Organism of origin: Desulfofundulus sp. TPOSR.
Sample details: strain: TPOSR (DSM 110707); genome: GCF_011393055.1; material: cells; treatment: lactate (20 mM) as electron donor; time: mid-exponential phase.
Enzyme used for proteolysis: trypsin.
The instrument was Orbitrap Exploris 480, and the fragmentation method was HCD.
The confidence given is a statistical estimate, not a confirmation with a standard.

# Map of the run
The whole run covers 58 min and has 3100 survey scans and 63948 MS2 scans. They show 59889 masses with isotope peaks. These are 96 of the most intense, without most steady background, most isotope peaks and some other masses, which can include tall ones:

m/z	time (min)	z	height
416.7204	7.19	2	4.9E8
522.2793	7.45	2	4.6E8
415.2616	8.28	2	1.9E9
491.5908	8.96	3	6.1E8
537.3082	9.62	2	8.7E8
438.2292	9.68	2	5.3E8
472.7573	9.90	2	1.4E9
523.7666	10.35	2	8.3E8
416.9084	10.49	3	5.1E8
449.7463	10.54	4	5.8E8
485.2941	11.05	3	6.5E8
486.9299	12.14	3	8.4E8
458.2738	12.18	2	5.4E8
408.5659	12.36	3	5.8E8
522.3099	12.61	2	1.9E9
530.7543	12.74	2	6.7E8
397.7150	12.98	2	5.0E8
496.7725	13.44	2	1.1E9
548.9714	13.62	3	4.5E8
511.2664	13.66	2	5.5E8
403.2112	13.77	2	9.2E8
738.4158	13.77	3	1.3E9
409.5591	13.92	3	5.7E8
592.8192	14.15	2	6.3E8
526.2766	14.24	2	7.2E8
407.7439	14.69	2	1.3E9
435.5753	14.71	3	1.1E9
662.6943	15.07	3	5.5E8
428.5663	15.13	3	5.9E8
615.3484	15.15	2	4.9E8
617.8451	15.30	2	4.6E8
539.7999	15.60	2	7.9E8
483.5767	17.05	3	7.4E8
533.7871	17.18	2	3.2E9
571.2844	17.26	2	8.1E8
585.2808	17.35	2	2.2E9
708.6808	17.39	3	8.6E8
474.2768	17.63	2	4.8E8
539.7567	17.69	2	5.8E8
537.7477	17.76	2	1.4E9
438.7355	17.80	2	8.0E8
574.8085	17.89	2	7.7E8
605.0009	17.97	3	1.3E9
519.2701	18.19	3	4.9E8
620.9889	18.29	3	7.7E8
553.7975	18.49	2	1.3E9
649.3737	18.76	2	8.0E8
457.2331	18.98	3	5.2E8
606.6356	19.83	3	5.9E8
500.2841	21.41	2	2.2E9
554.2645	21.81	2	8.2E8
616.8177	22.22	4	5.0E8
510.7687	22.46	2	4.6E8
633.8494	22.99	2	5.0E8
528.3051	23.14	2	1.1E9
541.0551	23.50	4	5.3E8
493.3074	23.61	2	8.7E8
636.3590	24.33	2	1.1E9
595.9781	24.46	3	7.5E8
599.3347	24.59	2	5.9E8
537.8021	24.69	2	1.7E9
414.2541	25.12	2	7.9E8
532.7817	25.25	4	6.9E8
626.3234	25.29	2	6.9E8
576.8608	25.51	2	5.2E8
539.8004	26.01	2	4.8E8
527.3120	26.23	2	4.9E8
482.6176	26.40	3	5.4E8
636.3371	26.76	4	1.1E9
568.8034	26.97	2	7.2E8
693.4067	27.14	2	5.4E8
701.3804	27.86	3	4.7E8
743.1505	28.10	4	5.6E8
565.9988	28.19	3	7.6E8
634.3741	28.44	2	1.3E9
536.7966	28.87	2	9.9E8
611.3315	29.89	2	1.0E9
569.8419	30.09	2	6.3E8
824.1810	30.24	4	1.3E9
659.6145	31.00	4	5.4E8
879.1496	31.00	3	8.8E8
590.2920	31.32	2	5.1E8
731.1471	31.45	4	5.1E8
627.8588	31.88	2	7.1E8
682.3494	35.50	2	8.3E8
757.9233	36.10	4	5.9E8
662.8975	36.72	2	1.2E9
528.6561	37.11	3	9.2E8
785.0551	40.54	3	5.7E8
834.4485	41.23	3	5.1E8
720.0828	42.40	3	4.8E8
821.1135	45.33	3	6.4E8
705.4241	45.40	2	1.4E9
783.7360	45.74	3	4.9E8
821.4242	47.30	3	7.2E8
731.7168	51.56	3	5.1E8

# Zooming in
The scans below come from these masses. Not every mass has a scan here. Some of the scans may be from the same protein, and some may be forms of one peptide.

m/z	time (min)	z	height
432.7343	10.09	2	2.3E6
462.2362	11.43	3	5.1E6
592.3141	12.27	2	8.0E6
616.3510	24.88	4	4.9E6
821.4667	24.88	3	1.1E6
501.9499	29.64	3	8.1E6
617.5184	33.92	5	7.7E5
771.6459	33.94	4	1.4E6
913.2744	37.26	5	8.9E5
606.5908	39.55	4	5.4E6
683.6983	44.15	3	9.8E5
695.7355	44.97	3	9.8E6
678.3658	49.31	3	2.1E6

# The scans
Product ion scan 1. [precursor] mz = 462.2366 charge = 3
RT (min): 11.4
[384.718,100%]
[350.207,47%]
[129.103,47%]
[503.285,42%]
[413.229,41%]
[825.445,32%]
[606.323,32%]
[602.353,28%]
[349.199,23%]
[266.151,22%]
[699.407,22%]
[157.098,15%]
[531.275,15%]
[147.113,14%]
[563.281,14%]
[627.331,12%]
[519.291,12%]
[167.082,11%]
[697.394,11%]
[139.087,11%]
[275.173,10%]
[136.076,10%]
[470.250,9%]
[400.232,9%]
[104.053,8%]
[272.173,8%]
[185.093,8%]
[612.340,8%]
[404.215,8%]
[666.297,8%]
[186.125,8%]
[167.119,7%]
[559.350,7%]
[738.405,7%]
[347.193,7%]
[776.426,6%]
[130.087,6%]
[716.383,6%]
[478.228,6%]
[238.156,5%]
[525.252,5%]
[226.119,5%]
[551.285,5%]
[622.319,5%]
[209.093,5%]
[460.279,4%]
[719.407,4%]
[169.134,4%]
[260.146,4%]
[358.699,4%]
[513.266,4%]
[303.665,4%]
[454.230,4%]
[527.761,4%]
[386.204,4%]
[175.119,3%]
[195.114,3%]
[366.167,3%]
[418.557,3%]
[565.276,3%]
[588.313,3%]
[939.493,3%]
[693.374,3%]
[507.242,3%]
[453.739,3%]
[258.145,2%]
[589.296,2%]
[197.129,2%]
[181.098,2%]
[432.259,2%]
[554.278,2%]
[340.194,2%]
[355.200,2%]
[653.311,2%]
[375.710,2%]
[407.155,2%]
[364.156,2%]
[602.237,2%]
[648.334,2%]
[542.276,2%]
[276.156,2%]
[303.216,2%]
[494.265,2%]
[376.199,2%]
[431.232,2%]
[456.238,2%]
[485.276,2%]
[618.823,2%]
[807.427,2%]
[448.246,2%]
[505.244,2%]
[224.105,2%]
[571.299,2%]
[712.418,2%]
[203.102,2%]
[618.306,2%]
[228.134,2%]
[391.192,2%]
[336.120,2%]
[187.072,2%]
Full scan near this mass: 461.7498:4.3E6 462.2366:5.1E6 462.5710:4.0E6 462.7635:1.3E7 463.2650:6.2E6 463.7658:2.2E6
Proposed sequence: MKADYGLSSERK (confidence 99%)
Protein: Homing endonuclease LAGLIDADG domain-containing protein (SAMN02745219_00802, A0A1M6D2X2, Desulfofundulus thermosubterraneus)
Interpreted peaks:
- y1-H2O, 129.103
- y5, 606.323
- y1, 147.113
- y10++, 563.281
- y11++, 627.331
- y4, 519.291
- immonium Y, 136.076
- y8++, 470.250
- immonium M, 104.053
- b6, 666.297
- y7, 776.426
- y1-NH3, 130.087
- y6, 719.407
- b2, 260.146
- y5++, 303.665
- y9++, 527.761
- y11+++, 418.557
- y5-H2O, 588.313
- y8, 939.493
- y5-NH3, 589.296
- y3, 432.259
- y10-H2O++, 554.278
- y2, 303.216
- y11-NH3++, 618.823

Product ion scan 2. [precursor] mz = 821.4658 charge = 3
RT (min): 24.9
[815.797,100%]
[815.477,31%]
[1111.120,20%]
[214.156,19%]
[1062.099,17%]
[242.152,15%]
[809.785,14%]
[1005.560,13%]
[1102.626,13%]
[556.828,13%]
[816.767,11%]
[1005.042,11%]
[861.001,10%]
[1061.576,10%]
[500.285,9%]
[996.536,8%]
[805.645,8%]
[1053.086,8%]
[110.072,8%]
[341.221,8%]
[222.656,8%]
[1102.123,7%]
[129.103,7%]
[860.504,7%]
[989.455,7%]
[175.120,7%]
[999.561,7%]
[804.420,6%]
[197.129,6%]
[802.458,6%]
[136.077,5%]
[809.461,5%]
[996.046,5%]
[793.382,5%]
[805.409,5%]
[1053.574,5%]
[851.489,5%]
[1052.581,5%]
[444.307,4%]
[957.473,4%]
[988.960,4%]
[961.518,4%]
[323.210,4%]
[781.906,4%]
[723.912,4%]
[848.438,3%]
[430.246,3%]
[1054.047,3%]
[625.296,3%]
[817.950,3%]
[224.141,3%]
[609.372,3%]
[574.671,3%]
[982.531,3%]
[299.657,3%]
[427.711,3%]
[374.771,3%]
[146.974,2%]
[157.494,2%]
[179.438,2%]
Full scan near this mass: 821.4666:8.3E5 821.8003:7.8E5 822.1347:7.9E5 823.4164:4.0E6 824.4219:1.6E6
Proposed sequence: QIVISSDRPPKEIPTLEDRLR (confidence 99%)
Protein: Chromosomal replication initiator protein DnaA (dnaA, A0A1M6D235, Desulfofundulus thermosubterraneus)
Interpreted peaks:
- p-NH3+++, 815.797
- y19++, 1111.120
- a2, 214.156
- b2, 242.152
- y19-NH3++, 1102.626
- y9++, 556.828
- y17++, 1005.042
- y14++ 13C, 861.001
- y18++, 1061.576
- y8++, 500.285
- b9, 996.536
- y18-NH3++, 1053.086
- b3, 341.221
- y3++, 222.656
- y19-H2O++, 1102.123
- y14++, 860.504
- y1, 175.120
- y8, 999.561
- y17-H2O++, 996.046
- y14-H2O++, 851.489
- y18-H2O++, 1052.581
- y3, 444.307
- y16++, 961.518
- b3-H2O, 323.210
- b13-NH3++, 723.912
- b2-H2O, 224.141
- y8-NH3, 982.531

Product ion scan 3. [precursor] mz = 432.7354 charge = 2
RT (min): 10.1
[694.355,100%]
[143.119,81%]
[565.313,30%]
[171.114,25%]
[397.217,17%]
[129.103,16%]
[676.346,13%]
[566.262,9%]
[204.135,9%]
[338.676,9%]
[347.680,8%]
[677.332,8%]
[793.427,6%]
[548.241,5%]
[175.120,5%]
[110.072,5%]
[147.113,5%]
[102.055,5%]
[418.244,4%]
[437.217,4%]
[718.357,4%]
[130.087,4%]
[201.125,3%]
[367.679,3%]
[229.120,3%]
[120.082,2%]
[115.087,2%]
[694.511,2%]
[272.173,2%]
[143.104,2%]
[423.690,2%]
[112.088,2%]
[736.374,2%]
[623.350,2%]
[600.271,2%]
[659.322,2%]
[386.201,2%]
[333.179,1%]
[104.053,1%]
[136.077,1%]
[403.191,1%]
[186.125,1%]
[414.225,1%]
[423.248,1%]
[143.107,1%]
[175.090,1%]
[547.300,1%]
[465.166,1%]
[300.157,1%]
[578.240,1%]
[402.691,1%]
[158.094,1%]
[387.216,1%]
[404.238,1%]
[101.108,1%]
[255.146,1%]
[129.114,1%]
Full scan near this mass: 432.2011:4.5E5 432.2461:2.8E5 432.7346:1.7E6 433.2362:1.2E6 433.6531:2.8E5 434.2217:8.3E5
Proposed sequence: AVEFRDK (confidence 95%)
Protein: Chromosomal replication initiator protein DnaA (dnaA, A0A1M6D235, Desulfofundulus thermosubterraneus)
Interpreted peaks:
- y5, 694.355
- a2, 143.119
- y4, 565.313
- b2, 171.114
- y6++, 397.217
- y1-H2O, 129.103
- y5-H2O, 676.346
- y5-H2O++, 338.676
- y5++, 347.680
- y5-NH3, 677.332
- y6, 793.427
- y1, 147.113
- immonium E, 102.055
- y3, 418.244
- b6, 718.357
- y1-NH3, 130.087
- internal VE-CO, 201.125
- internal VE, 229.120
- immonium F, 120.082
- immonium R-NH3, 112.088
- y4-H2O, 547.300
- b3, 300.157
- immonium K, 101.108
- immonium R, 129.114

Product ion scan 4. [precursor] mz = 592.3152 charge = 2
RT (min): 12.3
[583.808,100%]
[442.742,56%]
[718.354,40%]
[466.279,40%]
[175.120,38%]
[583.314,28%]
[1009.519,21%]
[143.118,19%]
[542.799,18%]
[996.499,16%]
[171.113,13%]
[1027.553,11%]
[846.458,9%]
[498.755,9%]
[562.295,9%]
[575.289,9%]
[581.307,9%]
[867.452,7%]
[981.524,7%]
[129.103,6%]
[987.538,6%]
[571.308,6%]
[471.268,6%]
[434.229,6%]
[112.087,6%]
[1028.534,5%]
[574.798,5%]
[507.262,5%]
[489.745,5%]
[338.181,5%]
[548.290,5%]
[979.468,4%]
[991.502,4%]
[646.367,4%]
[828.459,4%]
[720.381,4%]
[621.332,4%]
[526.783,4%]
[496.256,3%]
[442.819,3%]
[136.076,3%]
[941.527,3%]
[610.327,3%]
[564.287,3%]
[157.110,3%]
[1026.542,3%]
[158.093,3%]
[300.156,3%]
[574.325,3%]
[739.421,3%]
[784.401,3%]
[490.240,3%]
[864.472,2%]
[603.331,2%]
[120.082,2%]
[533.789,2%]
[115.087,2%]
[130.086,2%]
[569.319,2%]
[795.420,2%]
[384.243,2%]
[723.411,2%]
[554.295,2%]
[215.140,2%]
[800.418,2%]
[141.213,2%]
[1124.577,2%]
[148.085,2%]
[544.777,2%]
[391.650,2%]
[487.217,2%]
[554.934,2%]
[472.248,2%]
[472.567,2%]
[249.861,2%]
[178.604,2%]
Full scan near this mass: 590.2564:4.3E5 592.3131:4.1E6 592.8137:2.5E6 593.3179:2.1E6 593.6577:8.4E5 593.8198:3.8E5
Compared with scan 3, the neutral mass is about 319.16 Da heavier. Shared peaks include that scan's b2, b3 and b6. Shifted by that mass, divided by the ion's charge: that scan's y1 to 466.279 (y3 here), y5++ to 507.262 (y7++ here).
Proposed sequence: AVEFRDKYR (confidence 99%)
Protein: Chromosomal replication initiator protein DnaA (dnaA, A0A1M6D235, Desulfofundulus thermosubterraneus)
Interpreted peaks:
- p-NH3++, 583.808
- y6++, 442.742
- b6, 718.354
- y3, 466.279
- y1, 175.120
- p-H2O++, 583.314
- b8, 1009.519
- a2, 143.118
- y7-NH3, 996.499
- b2, 171.113
- b7, 846.458
- y7-NH3++, 498.755
- y4, 581.307
- y6-NH3, 867.452
- a8, 981.524
- y6-NH3++, 434.229
- immonium R-NH3, 112.087
- y7++, 507.262
- y2, 338.181
- y8-NH3++, 548.290
- b8-H2O, 991.502
- y5-NH3, 720.381
- b8-H2O++, 496.256
- immonium Y, 136.076
- y4-NH3, 564.287
- y1-H2O, 157.110
- y1-NH3, 158.093
- b3, 300.156
- b5, 603.331
- immonium F, 120.082

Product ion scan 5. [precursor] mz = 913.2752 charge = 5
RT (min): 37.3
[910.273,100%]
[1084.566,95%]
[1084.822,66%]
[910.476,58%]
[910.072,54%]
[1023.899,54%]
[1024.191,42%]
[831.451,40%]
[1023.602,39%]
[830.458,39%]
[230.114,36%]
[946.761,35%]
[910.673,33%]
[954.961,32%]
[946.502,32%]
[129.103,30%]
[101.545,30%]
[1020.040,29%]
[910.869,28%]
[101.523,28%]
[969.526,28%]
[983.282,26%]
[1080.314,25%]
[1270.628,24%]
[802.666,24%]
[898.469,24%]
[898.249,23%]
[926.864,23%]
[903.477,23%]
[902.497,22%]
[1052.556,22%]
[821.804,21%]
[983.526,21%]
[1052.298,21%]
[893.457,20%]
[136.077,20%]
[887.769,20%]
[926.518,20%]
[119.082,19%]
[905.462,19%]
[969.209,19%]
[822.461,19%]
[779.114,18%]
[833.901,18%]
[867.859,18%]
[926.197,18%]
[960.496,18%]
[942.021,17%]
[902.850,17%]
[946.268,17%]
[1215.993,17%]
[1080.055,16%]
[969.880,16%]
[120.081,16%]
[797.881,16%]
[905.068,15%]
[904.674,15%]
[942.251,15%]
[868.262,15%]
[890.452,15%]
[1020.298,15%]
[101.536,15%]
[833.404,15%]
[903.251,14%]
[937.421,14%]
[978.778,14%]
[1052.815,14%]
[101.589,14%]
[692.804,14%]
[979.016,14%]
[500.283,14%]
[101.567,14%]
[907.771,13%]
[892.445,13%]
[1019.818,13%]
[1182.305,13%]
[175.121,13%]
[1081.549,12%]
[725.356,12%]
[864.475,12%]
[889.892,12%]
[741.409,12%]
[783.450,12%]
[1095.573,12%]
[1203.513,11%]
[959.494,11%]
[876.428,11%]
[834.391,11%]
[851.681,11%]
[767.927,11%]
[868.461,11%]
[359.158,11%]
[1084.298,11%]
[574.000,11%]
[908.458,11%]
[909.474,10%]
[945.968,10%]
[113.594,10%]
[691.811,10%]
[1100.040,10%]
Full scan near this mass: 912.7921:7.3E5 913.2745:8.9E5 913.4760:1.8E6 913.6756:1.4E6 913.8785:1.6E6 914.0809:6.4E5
Proposed sequence: TQEEFFHTFNTLYEANKQIVISSDRPPKEIPTLEDRLR (confidence 60%)
Protein: Chromosomal replication initiator protein DnaA (dnaA, A0A1M6D235, Desulfofundulus thermosubterraneus), if the peptide is right
Interpreted peaks:
- b2, 230.114
- y7, 902.497
- immonium Y, 136.077
- immonium F, 120.081
- y8++, 500.283
- y1, 175.121
- y6-H2O, 783.450
- b3, 359.158
- y14+++, 574.000
- b11++, 691.811

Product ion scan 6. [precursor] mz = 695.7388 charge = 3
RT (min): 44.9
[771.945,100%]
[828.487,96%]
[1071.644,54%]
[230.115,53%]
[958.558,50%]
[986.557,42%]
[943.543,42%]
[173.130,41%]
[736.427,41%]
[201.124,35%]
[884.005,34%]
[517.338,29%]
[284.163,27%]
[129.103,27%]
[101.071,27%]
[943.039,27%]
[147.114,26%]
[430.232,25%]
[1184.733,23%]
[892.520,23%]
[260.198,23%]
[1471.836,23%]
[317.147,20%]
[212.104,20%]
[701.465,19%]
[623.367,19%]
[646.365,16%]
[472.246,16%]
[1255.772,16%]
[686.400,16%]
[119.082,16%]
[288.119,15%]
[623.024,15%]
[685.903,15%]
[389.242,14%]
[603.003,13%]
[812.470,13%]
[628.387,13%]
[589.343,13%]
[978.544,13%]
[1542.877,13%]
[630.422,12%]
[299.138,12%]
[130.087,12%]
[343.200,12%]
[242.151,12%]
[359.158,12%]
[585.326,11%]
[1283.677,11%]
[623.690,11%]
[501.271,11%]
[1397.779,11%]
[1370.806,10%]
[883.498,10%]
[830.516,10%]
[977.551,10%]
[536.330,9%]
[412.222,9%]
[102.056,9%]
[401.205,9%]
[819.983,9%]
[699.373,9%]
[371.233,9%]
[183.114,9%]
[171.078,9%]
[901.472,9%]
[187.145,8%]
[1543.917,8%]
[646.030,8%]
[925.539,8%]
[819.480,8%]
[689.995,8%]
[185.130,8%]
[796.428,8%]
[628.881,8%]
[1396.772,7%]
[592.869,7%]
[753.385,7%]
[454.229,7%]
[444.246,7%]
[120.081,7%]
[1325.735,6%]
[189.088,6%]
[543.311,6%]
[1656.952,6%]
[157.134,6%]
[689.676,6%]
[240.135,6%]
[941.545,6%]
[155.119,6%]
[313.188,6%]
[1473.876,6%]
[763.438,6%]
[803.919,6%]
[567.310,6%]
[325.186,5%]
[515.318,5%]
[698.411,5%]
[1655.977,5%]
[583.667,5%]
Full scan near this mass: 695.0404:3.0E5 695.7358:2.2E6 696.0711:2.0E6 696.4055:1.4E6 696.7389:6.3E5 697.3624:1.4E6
Proposed sequence: ISTQLATDALLEQAIKEIK (confidence 90%)
Protein: Chromosomal replication initiator protein DnaA (dnaA, A0A1M6D235, Desulfofundulus thermosubterraneus)
Interpreted peaks:
- y14++, 771.945
- y15++, 828.487
- y9, 1071.644
- internal TQ, 230.115
- y8, 958.558
- y18++, 986.557
- y17++ 13C, 943.543
- a2, 173.130
- y13++, 736.427
- b2, 201.124
- y16-NH3++, 884.005
- y4, 517.338
- b3-H2O, 284.163
- y1-H2O, 129.103
- immonium Q, 101.071
- y17++, 943.039
- y1, 147.114
- b4, 430.232
- y10, 1184.733
- y16++, 892.520
- y2, 260.198
- y13, 1471.836
- internal STQ, 317.147
- internal TQ-H2O, 212.104
- y6, 701.465
- y11, 1255.772
- y12++ 13C, 686.400
- internal ATD, 288.119
- y12++, 685.903
- y3, 389.242
- y11++, 628.387
- y14, 1542.877
- y5, 630.422
- internal STQ-H2O, 299.138
- y1-NH3, 130.087
- internal TQL, 343.200
- internal QL, 242.151
- internal ATDA, 359.158
- y12, 1370.806
- y18-H2O++, 977.551
- y9++, 536.330
- b4-H2O, 412.222
- immonium E, 102.056
- internal LATD, 401.205
- y15-NH3++, 819.983
- y3-H2O, 371.233
- b2-H2O, 183.114
- internal ST-H2O, 171.078
- b9, 901.472
- y15-H2O++, 819.480
- internal LA, 185.130
- y10++, 592.869
- internal ST, 189.088
- b5, 543.311
- internal LA-CO, 157.134
- y8-NH3, 941.545
- internal QLA, 313.188
- y14-NH3++, 763.438
- internal TQL-H2O, 325.186
- a5, 515.318
- y15, 1655.977

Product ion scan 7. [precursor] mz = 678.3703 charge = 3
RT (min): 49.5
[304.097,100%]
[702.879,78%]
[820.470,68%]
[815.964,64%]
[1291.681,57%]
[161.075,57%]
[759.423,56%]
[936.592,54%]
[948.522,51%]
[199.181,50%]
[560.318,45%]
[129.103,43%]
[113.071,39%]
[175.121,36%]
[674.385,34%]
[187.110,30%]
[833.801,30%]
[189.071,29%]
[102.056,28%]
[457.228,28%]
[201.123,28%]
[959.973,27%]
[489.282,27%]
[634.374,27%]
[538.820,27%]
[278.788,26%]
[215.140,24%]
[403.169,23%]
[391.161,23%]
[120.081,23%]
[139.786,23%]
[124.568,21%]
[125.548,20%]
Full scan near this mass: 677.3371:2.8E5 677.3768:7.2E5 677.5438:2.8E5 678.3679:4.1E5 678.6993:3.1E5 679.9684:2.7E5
Proposed sequence: GMDVLLIDDIQFLAGKER (confidence 90%)
Protein: Chromosomal replication initiator protein DnaA (dnaA, A0A1M6D235, Desulfofundulus thermosubterraneus)
Interpreted peaks:
- b3, 304.097
- y12++, 702.879
- y7, 820.470
- y14++, 815.964
- y11, 1291.681
- a2, 161.075
- y13++, 759.423
- y8, 948.522
- y5, 560.318
- y1, 175.121
- b2, 189.071
- immonium E, 102.056
- internal LIDD, 457.228
- y4, 489.282
- b4, 403.169
- immonium F, 120.081

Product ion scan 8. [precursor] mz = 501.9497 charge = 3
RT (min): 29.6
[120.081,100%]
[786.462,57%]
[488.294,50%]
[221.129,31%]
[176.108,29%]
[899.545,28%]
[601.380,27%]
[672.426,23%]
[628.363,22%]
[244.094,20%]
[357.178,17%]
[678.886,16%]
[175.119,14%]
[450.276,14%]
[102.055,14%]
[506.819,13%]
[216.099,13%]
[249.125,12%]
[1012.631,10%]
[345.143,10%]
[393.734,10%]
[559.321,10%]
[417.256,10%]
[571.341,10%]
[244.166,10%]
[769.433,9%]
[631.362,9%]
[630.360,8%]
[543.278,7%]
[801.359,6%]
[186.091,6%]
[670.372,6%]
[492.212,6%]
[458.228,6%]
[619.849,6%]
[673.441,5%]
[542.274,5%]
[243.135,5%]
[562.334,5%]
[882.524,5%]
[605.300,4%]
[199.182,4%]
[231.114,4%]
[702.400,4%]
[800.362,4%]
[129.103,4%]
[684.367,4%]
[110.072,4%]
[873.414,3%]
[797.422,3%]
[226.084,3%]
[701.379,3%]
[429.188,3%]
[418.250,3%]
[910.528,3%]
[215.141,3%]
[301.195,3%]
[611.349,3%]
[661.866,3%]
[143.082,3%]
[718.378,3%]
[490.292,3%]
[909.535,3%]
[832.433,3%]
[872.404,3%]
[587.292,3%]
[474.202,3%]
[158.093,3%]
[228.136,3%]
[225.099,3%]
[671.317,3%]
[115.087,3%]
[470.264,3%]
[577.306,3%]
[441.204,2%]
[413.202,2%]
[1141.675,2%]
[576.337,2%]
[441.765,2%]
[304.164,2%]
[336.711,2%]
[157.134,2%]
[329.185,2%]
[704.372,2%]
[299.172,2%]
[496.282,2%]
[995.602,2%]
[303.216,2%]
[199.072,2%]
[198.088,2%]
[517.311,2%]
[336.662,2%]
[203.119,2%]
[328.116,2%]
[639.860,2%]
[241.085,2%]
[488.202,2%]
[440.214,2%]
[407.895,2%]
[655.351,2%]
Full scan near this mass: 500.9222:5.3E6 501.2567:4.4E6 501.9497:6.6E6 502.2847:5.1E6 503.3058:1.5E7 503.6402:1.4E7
Proposed sequence: FTNELINAIANKR (confidence 99%)
Protein: Chromosomal replication initiator protein DnaA (dnaA, A0A1M6D235, Desulfofundulus thermosubterraneus)
Interpreted peaks:
- immonium F, 120.081
- y7, 786.462
- y4, 488.294
- a2, 221.129
- y8, 899.545
- y5, 601.380
- y11++, 628.363
- internal NE, 244.094
- internal NEL, 357.178
- y12++, 678.886
- y1, 175.119
- y8++, 450.276
- immonium E, 102.055
- y9++, 506.819
- internal TN, 216.099
- b2, 249.125
- y9, 1012.631
- internal TNE, 345.143
- y7++, 393.734
- y3, 417.256
- y10++, 571.341
- y7-NH3, 769.433
- y12-NH3++, 670.372
- b4, 492.212
- internal TNEL, 458.228
- y11-NH3++, 619.849
- internal EL, 243.135
- y10-H2O++, 562.334
- y8-NH3, 882.524
- b5, 605.300
- b2-H2O, 231.114
- internal NE-H2O, 226.084
- internal EL-CO, 215.141
- y5++, 301.195
- b6, 718.378
- b4-H2O, 474.202
- y1-NH3, 158.093
- internal IN, 228.136
- internal NELI, 470.264
- y10, 1141.675
- y8-NH3++, 441.765
- y6++, 336.711
- internal INA, 299.172
- y9-NH3, 995.602
- y2, 303.216
- internal TN-H2O, 198.088

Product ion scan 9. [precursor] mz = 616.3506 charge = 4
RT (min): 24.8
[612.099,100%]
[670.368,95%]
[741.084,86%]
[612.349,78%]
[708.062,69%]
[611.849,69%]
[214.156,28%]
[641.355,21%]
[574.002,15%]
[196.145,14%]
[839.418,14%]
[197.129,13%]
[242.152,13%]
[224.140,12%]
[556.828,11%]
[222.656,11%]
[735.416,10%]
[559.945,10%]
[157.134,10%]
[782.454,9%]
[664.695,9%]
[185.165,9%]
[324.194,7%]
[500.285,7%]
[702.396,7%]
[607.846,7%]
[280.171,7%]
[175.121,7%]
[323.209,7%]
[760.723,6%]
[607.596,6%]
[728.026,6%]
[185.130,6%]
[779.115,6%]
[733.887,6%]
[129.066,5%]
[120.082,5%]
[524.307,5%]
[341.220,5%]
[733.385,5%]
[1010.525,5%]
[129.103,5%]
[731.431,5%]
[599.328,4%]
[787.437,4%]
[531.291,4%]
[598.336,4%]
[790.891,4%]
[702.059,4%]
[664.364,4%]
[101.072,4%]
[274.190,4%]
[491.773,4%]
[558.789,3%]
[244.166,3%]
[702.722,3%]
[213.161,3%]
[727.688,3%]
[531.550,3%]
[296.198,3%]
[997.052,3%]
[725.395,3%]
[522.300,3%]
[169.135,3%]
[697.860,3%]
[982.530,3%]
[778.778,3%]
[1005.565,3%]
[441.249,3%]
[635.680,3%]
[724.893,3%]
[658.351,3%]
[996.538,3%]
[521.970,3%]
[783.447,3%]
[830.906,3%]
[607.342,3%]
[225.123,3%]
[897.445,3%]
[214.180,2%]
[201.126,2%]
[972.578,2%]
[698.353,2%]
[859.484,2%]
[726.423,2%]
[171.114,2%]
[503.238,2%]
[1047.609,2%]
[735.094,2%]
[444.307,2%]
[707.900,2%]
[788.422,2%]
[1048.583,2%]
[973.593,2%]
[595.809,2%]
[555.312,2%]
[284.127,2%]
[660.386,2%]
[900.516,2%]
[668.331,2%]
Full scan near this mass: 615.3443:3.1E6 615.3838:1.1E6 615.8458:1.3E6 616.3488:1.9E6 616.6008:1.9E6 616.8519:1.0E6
Same neutral mass as scan 2, at another charge and at about the same time. The peaks in common include that scan's b2, b3, y1, y3, y3++, y8++ and y9++.
Proposed sequence: QIVISSDRPPKEIPTLEDRLR (confidence 99%)
Protein: Chromosomal replication initiator protein DnaA (dnaA, A0A1M6D235, Desulfofundulus thermosubterraneus)
Interpreted peaks:
- p-NH3++++, 612.099
- y17+++, 670.368
- y19+++, 741.084
- y15+++, 612.349
- y18+++, 708.062
- p-H2O++++, 611.849
- a2, 214.156
- y16+++, 641.355
- y14+++, 574.002
- b2, 242.152
- b2-H2O, 224.140
- y9++, 556.828
- y3++, 222.656
- y13++, 782.454
- internal IV-CO, 185.165
- b3-NH3, 324.194
- y8++, 500.285
- y4++, 280.171
- y1, 175.121
- b3-H2O, 323.209
- y20+++ 13C, 779.115
- b5-NH3, 524.307
- b3, 341.220
- a1, 101.072
- y8-NH3++, 491.773
- internal IV, 213.161
- b7-H2O, 725.395
- y13+++ 13C, 522.300
- y8-NH3, 982.530
- y20+++, 778.778
- b8-H2O++, 441.249
- y13+++, 521.970
- y6-H2O, 783.447
- b2-NH3, 225.123
- internal IS, 201.126
- y3, 444.307

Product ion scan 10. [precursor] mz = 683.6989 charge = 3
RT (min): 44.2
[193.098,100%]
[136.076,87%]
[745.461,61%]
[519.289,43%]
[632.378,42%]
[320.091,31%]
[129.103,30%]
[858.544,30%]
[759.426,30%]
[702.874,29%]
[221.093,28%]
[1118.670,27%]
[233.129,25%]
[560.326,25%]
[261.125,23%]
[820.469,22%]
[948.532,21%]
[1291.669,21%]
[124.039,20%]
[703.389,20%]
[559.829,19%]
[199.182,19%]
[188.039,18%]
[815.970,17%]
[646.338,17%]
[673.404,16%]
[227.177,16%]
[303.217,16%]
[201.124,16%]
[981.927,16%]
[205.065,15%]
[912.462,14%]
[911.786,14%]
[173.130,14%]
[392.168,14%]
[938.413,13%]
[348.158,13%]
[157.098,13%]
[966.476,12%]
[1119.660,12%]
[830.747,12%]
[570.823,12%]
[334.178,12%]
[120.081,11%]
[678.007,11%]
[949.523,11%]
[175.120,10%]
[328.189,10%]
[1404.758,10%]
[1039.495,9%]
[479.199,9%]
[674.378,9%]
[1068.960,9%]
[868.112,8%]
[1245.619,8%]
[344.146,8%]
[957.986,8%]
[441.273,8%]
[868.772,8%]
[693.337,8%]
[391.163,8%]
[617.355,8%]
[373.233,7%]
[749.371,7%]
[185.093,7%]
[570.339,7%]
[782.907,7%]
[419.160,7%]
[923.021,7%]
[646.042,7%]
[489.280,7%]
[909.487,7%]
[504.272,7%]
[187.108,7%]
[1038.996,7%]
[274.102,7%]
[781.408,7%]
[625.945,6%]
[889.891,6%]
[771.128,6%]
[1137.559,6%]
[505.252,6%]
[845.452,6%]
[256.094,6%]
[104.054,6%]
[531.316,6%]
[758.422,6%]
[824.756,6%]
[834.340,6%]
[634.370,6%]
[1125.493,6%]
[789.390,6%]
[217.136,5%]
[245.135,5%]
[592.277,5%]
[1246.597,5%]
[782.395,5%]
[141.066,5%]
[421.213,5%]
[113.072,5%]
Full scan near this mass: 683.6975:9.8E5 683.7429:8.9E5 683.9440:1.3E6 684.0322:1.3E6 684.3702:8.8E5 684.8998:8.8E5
Compared with scan 7, this peptide measures about 15.99 Da heavier. Recurring here: that scan's y4, y5, y7, y8, y11, y12++, y13++ and y14++. Moved by the same mass: scan 7's b3 to 320.091, b4 to 419.160.
Proposed sequence: GM[Oxidation]DVLLIDDIQFLAGKER (confidence 99%)
Protein: Chromosomal replication initiator protein DnaA (dnaA, A0A1M6D235, Desulfofundulus thermosubterraneus)
Interpreted peaks:
- b3, 320.091
- y13++, 759.426
- y12++, 702.874
- y5, 560.326
- y7, 820.469
- y8, 948.532
- y11, 1291.669
- y14++, 815.970
- y11++, 646.338
- y6, 673.404
- b2, 205.065
- immonium F, 120.081
- y1, 175.120
- internal DVL, 328.189
- y12, 1404.758
- internal IDD, 344.146
- internal DVLL, 441.273
- b4, 419.160
- y16++, 923.021
- y4, 489.280
- b3-CH4SO, 256.094
- immonium M, 104.054
- y9++, 531.316
- b7, 758.422
- b2-CH4SO, 141.066

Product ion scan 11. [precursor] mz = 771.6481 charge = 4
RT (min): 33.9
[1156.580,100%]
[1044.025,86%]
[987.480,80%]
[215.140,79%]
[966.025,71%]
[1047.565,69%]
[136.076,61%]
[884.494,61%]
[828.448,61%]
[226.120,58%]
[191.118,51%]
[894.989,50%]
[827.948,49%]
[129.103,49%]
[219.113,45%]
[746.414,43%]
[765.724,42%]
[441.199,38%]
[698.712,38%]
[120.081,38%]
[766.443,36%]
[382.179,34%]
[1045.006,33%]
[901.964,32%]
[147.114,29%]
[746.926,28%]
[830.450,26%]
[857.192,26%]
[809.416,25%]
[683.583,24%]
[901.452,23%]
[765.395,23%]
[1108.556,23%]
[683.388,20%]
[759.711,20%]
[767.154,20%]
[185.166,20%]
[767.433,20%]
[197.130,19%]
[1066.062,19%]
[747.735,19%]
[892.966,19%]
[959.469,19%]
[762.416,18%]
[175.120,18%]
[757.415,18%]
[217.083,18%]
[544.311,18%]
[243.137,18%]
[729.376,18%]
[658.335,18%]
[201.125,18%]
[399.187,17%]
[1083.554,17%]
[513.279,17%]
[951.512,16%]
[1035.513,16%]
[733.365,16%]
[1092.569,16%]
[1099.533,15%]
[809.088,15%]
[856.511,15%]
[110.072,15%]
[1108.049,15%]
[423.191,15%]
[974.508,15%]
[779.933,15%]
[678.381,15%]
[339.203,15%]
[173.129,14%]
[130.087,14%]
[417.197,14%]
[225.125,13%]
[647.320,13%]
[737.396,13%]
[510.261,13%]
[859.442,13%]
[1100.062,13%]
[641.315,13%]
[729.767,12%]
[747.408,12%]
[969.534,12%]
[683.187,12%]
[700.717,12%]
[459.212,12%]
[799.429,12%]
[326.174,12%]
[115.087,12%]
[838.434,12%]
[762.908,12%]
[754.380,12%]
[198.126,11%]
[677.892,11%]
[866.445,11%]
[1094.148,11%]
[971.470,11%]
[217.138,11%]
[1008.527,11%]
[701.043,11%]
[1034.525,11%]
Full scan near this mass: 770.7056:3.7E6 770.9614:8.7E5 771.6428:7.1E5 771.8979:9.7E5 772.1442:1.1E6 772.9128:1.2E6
Proposed sequence: ELTDLSLPQIGDAFGGRDHTTVLHAYEK (confidence 90%)
Protein: Chromosomal replication initiator protein DnaA (dnaA, A0A1M6D235, Desulfofundulus thermosubterraneus)
Interpreted peaks:
- y21++, 1156.580
- y19++, 1044.025
- y18++, 987.480
- a2, 215.140
- immonium Y, 136.076
- y1-H2O, 129.103
- b4-H2O, 441.199
- immonium F, 120.081
- y1, 147.114
- y22+++ 13C, 809.416
- y16++, 901.452
- y20++ 13C, 1108.556
- p-H2O++++, 767.154
- b2, 243.137
- y19-NH3++, 1035.513
- y20-NH3++, 1099.533
- y22+++, 809.088
- immonium H, 110.072
- y20++, 1108.049
- internal LPQ, 339.203
- y1-NH3, 130.087
- internal TDLS, 417.197
- b2-H2O, 225.125
- y5, 647.320
- y4, 510.261
- b6-H2O, 641.315
- b4, 459.212
- b3-H2O, 326.174

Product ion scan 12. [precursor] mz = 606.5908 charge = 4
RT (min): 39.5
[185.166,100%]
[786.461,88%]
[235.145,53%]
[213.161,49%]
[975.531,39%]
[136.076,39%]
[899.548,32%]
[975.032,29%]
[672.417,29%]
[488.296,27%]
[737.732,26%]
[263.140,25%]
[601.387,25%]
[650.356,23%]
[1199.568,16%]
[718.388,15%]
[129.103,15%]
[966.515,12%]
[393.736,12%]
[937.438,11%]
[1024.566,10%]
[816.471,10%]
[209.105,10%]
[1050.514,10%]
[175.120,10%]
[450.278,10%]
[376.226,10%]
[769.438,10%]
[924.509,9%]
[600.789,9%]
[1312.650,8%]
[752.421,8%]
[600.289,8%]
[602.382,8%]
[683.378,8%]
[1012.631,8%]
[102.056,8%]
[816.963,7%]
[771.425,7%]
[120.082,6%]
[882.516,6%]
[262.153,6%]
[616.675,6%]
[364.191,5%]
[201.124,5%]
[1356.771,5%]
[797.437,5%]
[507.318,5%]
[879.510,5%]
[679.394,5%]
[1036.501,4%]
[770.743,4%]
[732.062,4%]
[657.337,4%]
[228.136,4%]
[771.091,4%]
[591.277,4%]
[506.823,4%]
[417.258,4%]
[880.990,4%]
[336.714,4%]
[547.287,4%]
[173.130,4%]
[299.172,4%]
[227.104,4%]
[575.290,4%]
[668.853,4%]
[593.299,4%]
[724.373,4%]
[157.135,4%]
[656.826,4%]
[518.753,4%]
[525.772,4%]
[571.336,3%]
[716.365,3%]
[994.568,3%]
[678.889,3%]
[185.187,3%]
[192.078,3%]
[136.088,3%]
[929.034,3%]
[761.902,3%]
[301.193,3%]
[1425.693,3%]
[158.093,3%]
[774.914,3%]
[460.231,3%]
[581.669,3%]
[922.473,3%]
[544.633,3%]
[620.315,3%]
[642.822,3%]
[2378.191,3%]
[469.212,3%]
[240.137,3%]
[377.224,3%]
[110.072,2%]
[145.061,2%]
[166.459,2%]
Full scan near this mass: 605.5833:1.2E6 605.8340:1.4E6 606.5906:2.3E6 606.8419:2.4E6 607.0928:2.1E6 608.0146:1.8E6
Relative to scan 8, this peptide measures about 919.51 Da heavier. Recurring here: scan 8's y7, y7++, y8, y8++, y9, y9++, y10++ and y12++.
Proposed sequence: IVYVTSEKFTNELINAIANKR (confidence 99%)
Protein: Chromosomal replication initiator protein DnaA (dnaA, A0A1M6D235, Desulfofundulus thermosubterraneus)
Interpreted peaks:
- a2, 185.166
- y7, 786.461
- internal VY-CO, 235.145
- b2, 213.161
- y17++ 13C, 975.531
- immonium Y, 136.076
- y8, 899.548
- y17++, 975.032
- y6, 672.417
- y4, 488.296
- y19+++, 737.732
- internal VY, 263.140
- y5, 601.387
- y17+++, 650.356
- y17-NH3++, 966.515
- y7++, 393.736
- y18++, 1024.566
- y14++, 816.471
- y1, 175.120
- y8++, 450.278
- b3, 376.226
- y7-NH3, 769.438
- y16++, 924.509
- y13++, 752.421
- y18+++, 683.378
- y9, 1012.631
- immonium E, 102.056
- immonium F, 120.082
- y8-NH3, 882.516
- y16+++, 616.675
- internal YVT, 364.191
- internal VT, 201.124
- y12, 1356.771
- y12++ 13C, 679.394
- internal IN, 228.136
- y9++, 506.823
- y3, 417.258
- y15++, 880.990
- y6++, 336.714
- internal VT-CO, 173.130
- internal INA, 299.172
- y10++, 571.336
- y12++, 678.889
- y5++, 301.193
- y1-NH3, 158.093

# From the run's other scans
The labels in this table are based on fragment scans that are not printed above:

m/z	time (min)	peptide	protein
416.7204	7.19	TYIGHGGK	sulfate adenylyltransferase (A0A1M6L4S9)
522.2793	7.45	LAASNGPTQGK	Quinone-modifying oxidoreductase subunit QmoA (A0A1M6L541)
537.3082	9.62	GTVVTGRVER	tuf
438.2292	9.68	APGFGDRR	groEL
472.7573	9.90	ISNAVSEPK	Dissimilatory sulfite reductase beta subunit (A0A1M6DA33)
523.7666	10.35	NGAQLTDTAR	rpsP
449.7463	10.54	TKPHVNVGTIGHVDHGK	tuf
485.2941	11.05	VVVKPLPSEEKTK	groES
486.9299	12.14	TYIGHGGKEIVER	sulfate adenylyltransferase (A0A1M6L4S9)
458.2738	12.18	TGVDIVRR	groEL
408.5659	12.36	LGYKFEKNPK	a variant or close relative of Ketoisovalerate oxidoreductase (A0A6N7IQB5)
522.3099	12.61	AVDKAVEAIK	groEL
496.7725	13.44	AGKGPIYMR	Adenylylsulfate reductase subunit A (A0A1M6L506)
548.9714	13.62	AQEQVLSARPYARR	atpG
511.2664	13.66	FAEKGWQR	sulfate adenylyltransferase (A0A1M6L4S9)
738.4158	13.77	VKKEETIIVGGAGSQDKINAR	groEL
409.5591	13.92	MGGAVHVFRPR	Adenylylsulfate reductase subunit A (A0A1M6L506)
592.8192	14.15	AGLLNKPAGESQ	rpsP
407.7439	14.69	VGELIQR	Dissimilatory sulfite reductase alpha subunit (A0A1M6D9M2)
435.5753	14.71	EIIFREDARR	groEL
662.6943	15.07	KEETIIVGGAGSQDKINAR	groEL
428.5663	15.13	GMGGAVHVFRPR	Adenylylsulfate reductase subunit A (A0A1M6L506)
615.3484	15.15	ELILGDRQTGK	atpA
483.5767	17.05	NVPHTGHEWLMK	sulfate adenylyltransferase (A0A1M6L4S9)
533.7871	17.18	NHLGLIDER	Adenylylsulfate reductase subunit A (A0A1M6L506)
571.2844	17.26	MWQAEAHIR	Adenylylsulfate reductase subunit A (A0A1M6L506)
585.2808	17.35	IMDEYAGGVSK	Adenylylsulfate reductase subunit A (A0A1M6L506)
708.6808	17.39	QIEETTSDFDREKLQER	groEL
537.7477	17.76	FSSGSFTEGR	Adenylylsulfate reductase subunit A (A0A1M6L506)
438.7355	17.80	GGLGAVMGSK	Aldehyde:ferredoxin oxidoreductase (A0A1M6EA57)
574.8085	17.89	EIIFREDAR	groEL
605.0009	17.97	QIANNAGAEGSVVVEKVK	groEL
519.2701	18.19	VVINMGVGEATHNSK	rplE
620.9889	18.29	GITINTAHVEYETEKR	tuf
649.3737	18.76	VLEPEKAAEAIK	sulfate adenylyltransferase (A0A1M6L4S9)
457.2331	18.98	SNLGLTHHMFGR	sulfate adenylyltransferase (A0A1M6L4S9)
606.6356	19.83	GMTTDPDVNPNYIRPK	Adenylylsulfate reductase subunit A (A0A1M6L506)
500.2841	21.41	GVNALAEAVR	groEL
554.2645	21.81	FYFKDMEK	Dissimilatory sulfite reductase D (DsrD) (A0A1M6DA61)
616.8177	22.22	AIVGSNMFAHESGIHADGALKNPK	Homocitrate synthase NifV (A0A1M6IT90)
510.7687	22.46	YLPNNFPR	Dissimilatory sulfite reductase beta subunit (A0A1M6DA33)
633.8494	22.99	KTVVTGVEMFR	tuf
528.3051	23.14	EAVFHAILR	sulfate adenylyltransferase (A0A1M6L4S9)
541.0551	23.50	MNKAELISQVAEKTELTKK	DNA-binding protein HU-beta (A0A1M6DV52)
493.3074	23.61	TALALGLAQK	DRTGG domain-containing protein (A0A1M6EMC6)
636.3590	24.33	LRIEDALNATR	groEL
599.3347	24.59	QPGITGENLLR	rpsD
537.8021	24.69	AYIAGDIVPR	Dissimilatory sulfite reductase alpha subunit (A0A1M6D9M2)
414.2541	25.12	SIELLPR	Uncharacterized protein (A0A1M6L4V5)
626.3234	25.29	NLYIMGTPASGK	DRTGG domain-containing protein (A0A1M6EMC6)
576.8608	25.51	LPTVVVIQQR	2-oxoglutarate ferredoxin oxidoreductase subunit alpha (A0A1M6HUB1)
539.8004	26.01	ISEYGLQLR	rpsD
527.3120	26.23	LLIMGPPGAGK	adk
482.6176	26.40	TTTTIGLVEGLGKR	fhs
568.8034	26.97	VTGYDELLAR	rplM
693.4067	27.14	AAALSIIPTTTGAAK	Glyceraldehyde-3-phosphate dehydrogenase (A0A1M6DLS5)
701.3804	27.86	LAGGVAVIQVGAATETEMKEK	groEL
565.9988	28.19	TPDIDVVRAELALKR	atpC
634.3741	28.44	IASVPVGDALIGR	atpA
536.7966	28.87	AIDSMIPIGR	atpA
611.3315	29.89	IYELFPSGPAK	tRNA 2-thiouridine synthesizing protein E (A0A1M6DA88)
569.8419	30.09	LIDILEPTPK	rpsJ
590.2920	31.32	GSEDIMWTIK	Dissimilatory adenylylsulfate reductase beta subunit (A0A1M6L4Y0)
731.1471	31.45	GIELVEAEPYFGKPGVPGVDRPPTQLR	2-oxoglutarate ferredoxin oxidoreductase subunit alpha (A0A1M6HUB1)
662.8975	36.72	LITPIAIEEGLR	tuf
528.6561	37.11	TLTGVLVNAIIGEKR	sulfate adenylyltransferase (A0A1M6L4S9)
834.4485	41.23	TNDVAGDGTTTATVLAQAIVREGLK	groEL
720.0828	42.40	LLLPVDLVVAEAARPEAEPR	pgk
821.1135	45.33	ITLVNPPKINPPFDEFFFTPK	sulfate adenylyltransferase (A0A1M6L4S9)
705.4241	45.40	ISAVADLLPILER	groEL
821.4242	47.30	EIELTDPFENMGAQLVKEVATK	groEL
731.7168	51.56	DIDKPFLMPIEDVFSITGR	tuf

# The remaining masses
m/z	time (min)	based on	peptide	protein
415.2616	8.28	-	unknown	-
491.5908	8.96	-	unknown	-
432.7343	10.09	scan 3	AVEFRDK	dnaA
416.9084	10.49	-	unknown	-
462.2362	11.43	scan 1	MKADYGLSSERK	Homing endonuclease LAGLIDADG domain-containing protein (A0A1M6D2X2)
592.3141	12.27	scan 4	AVEFRDKYR	dnaA
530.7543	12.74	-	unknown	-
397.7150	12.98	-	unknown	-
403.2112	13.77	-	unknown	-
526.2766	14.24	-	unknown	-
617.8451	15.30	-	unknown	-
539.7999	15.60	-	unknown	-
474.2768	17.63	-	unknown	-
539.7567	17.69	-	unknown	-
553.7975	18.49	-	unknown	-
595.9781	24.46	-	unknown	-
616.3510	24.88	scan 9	QIVISSDRPPKEIPTLEDRLR	dnaA
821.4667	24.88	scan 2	QIVISSDRPPKEIPTLEDRLR	dnaA
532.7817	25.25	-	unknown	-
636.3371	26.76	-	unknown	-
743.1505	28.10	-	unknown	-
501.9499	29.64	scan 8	FTNELINAIANKR	dnaA
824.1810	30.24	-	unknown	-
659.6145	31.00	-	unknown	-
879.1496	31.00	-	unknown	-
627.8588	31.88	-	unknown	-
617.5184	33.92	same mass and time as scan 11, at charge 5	ELTDLSLPQIGDAFGGRDHTTVLHAYEK	dnaA
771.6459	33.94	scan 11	ELTDLSLPQIGDAFGGRDHTTVLHAYEK	dnaA
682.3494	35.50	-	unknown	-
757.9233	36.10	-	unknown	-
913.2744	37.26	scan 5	TQEEFFHTFNTLYEANKQIVISSDRPPKEIPTLEDRLR (uncertain)	dnaA, if the peptide is right
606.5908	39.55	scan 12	IVYVTSEKFTNELINAIANKR	dnaA
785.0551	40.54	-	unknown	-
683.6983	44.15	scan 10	GM[Oxidation]DVLLIDDIQFLAGKER	dnaA
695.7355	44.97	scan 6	ISTQLATDALLEQAIKEIK	dnaA
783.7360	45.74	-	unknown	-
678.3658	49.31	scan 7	GMDVLLIDDIQFLAGKER	dnaA

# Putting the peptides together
- Scans 2, 3, 4, 6, 7, 8, 9, 10, 11 and 12: 8 peptides of Chromosomal replication initiator protein DnaA (dnaA, A0A1M6D235, Desulfofundulus thermosubterraneus). These scans cover residues 174-221, 239-259 and 393-439 of its 446 residues. Scan 5 may belong here too.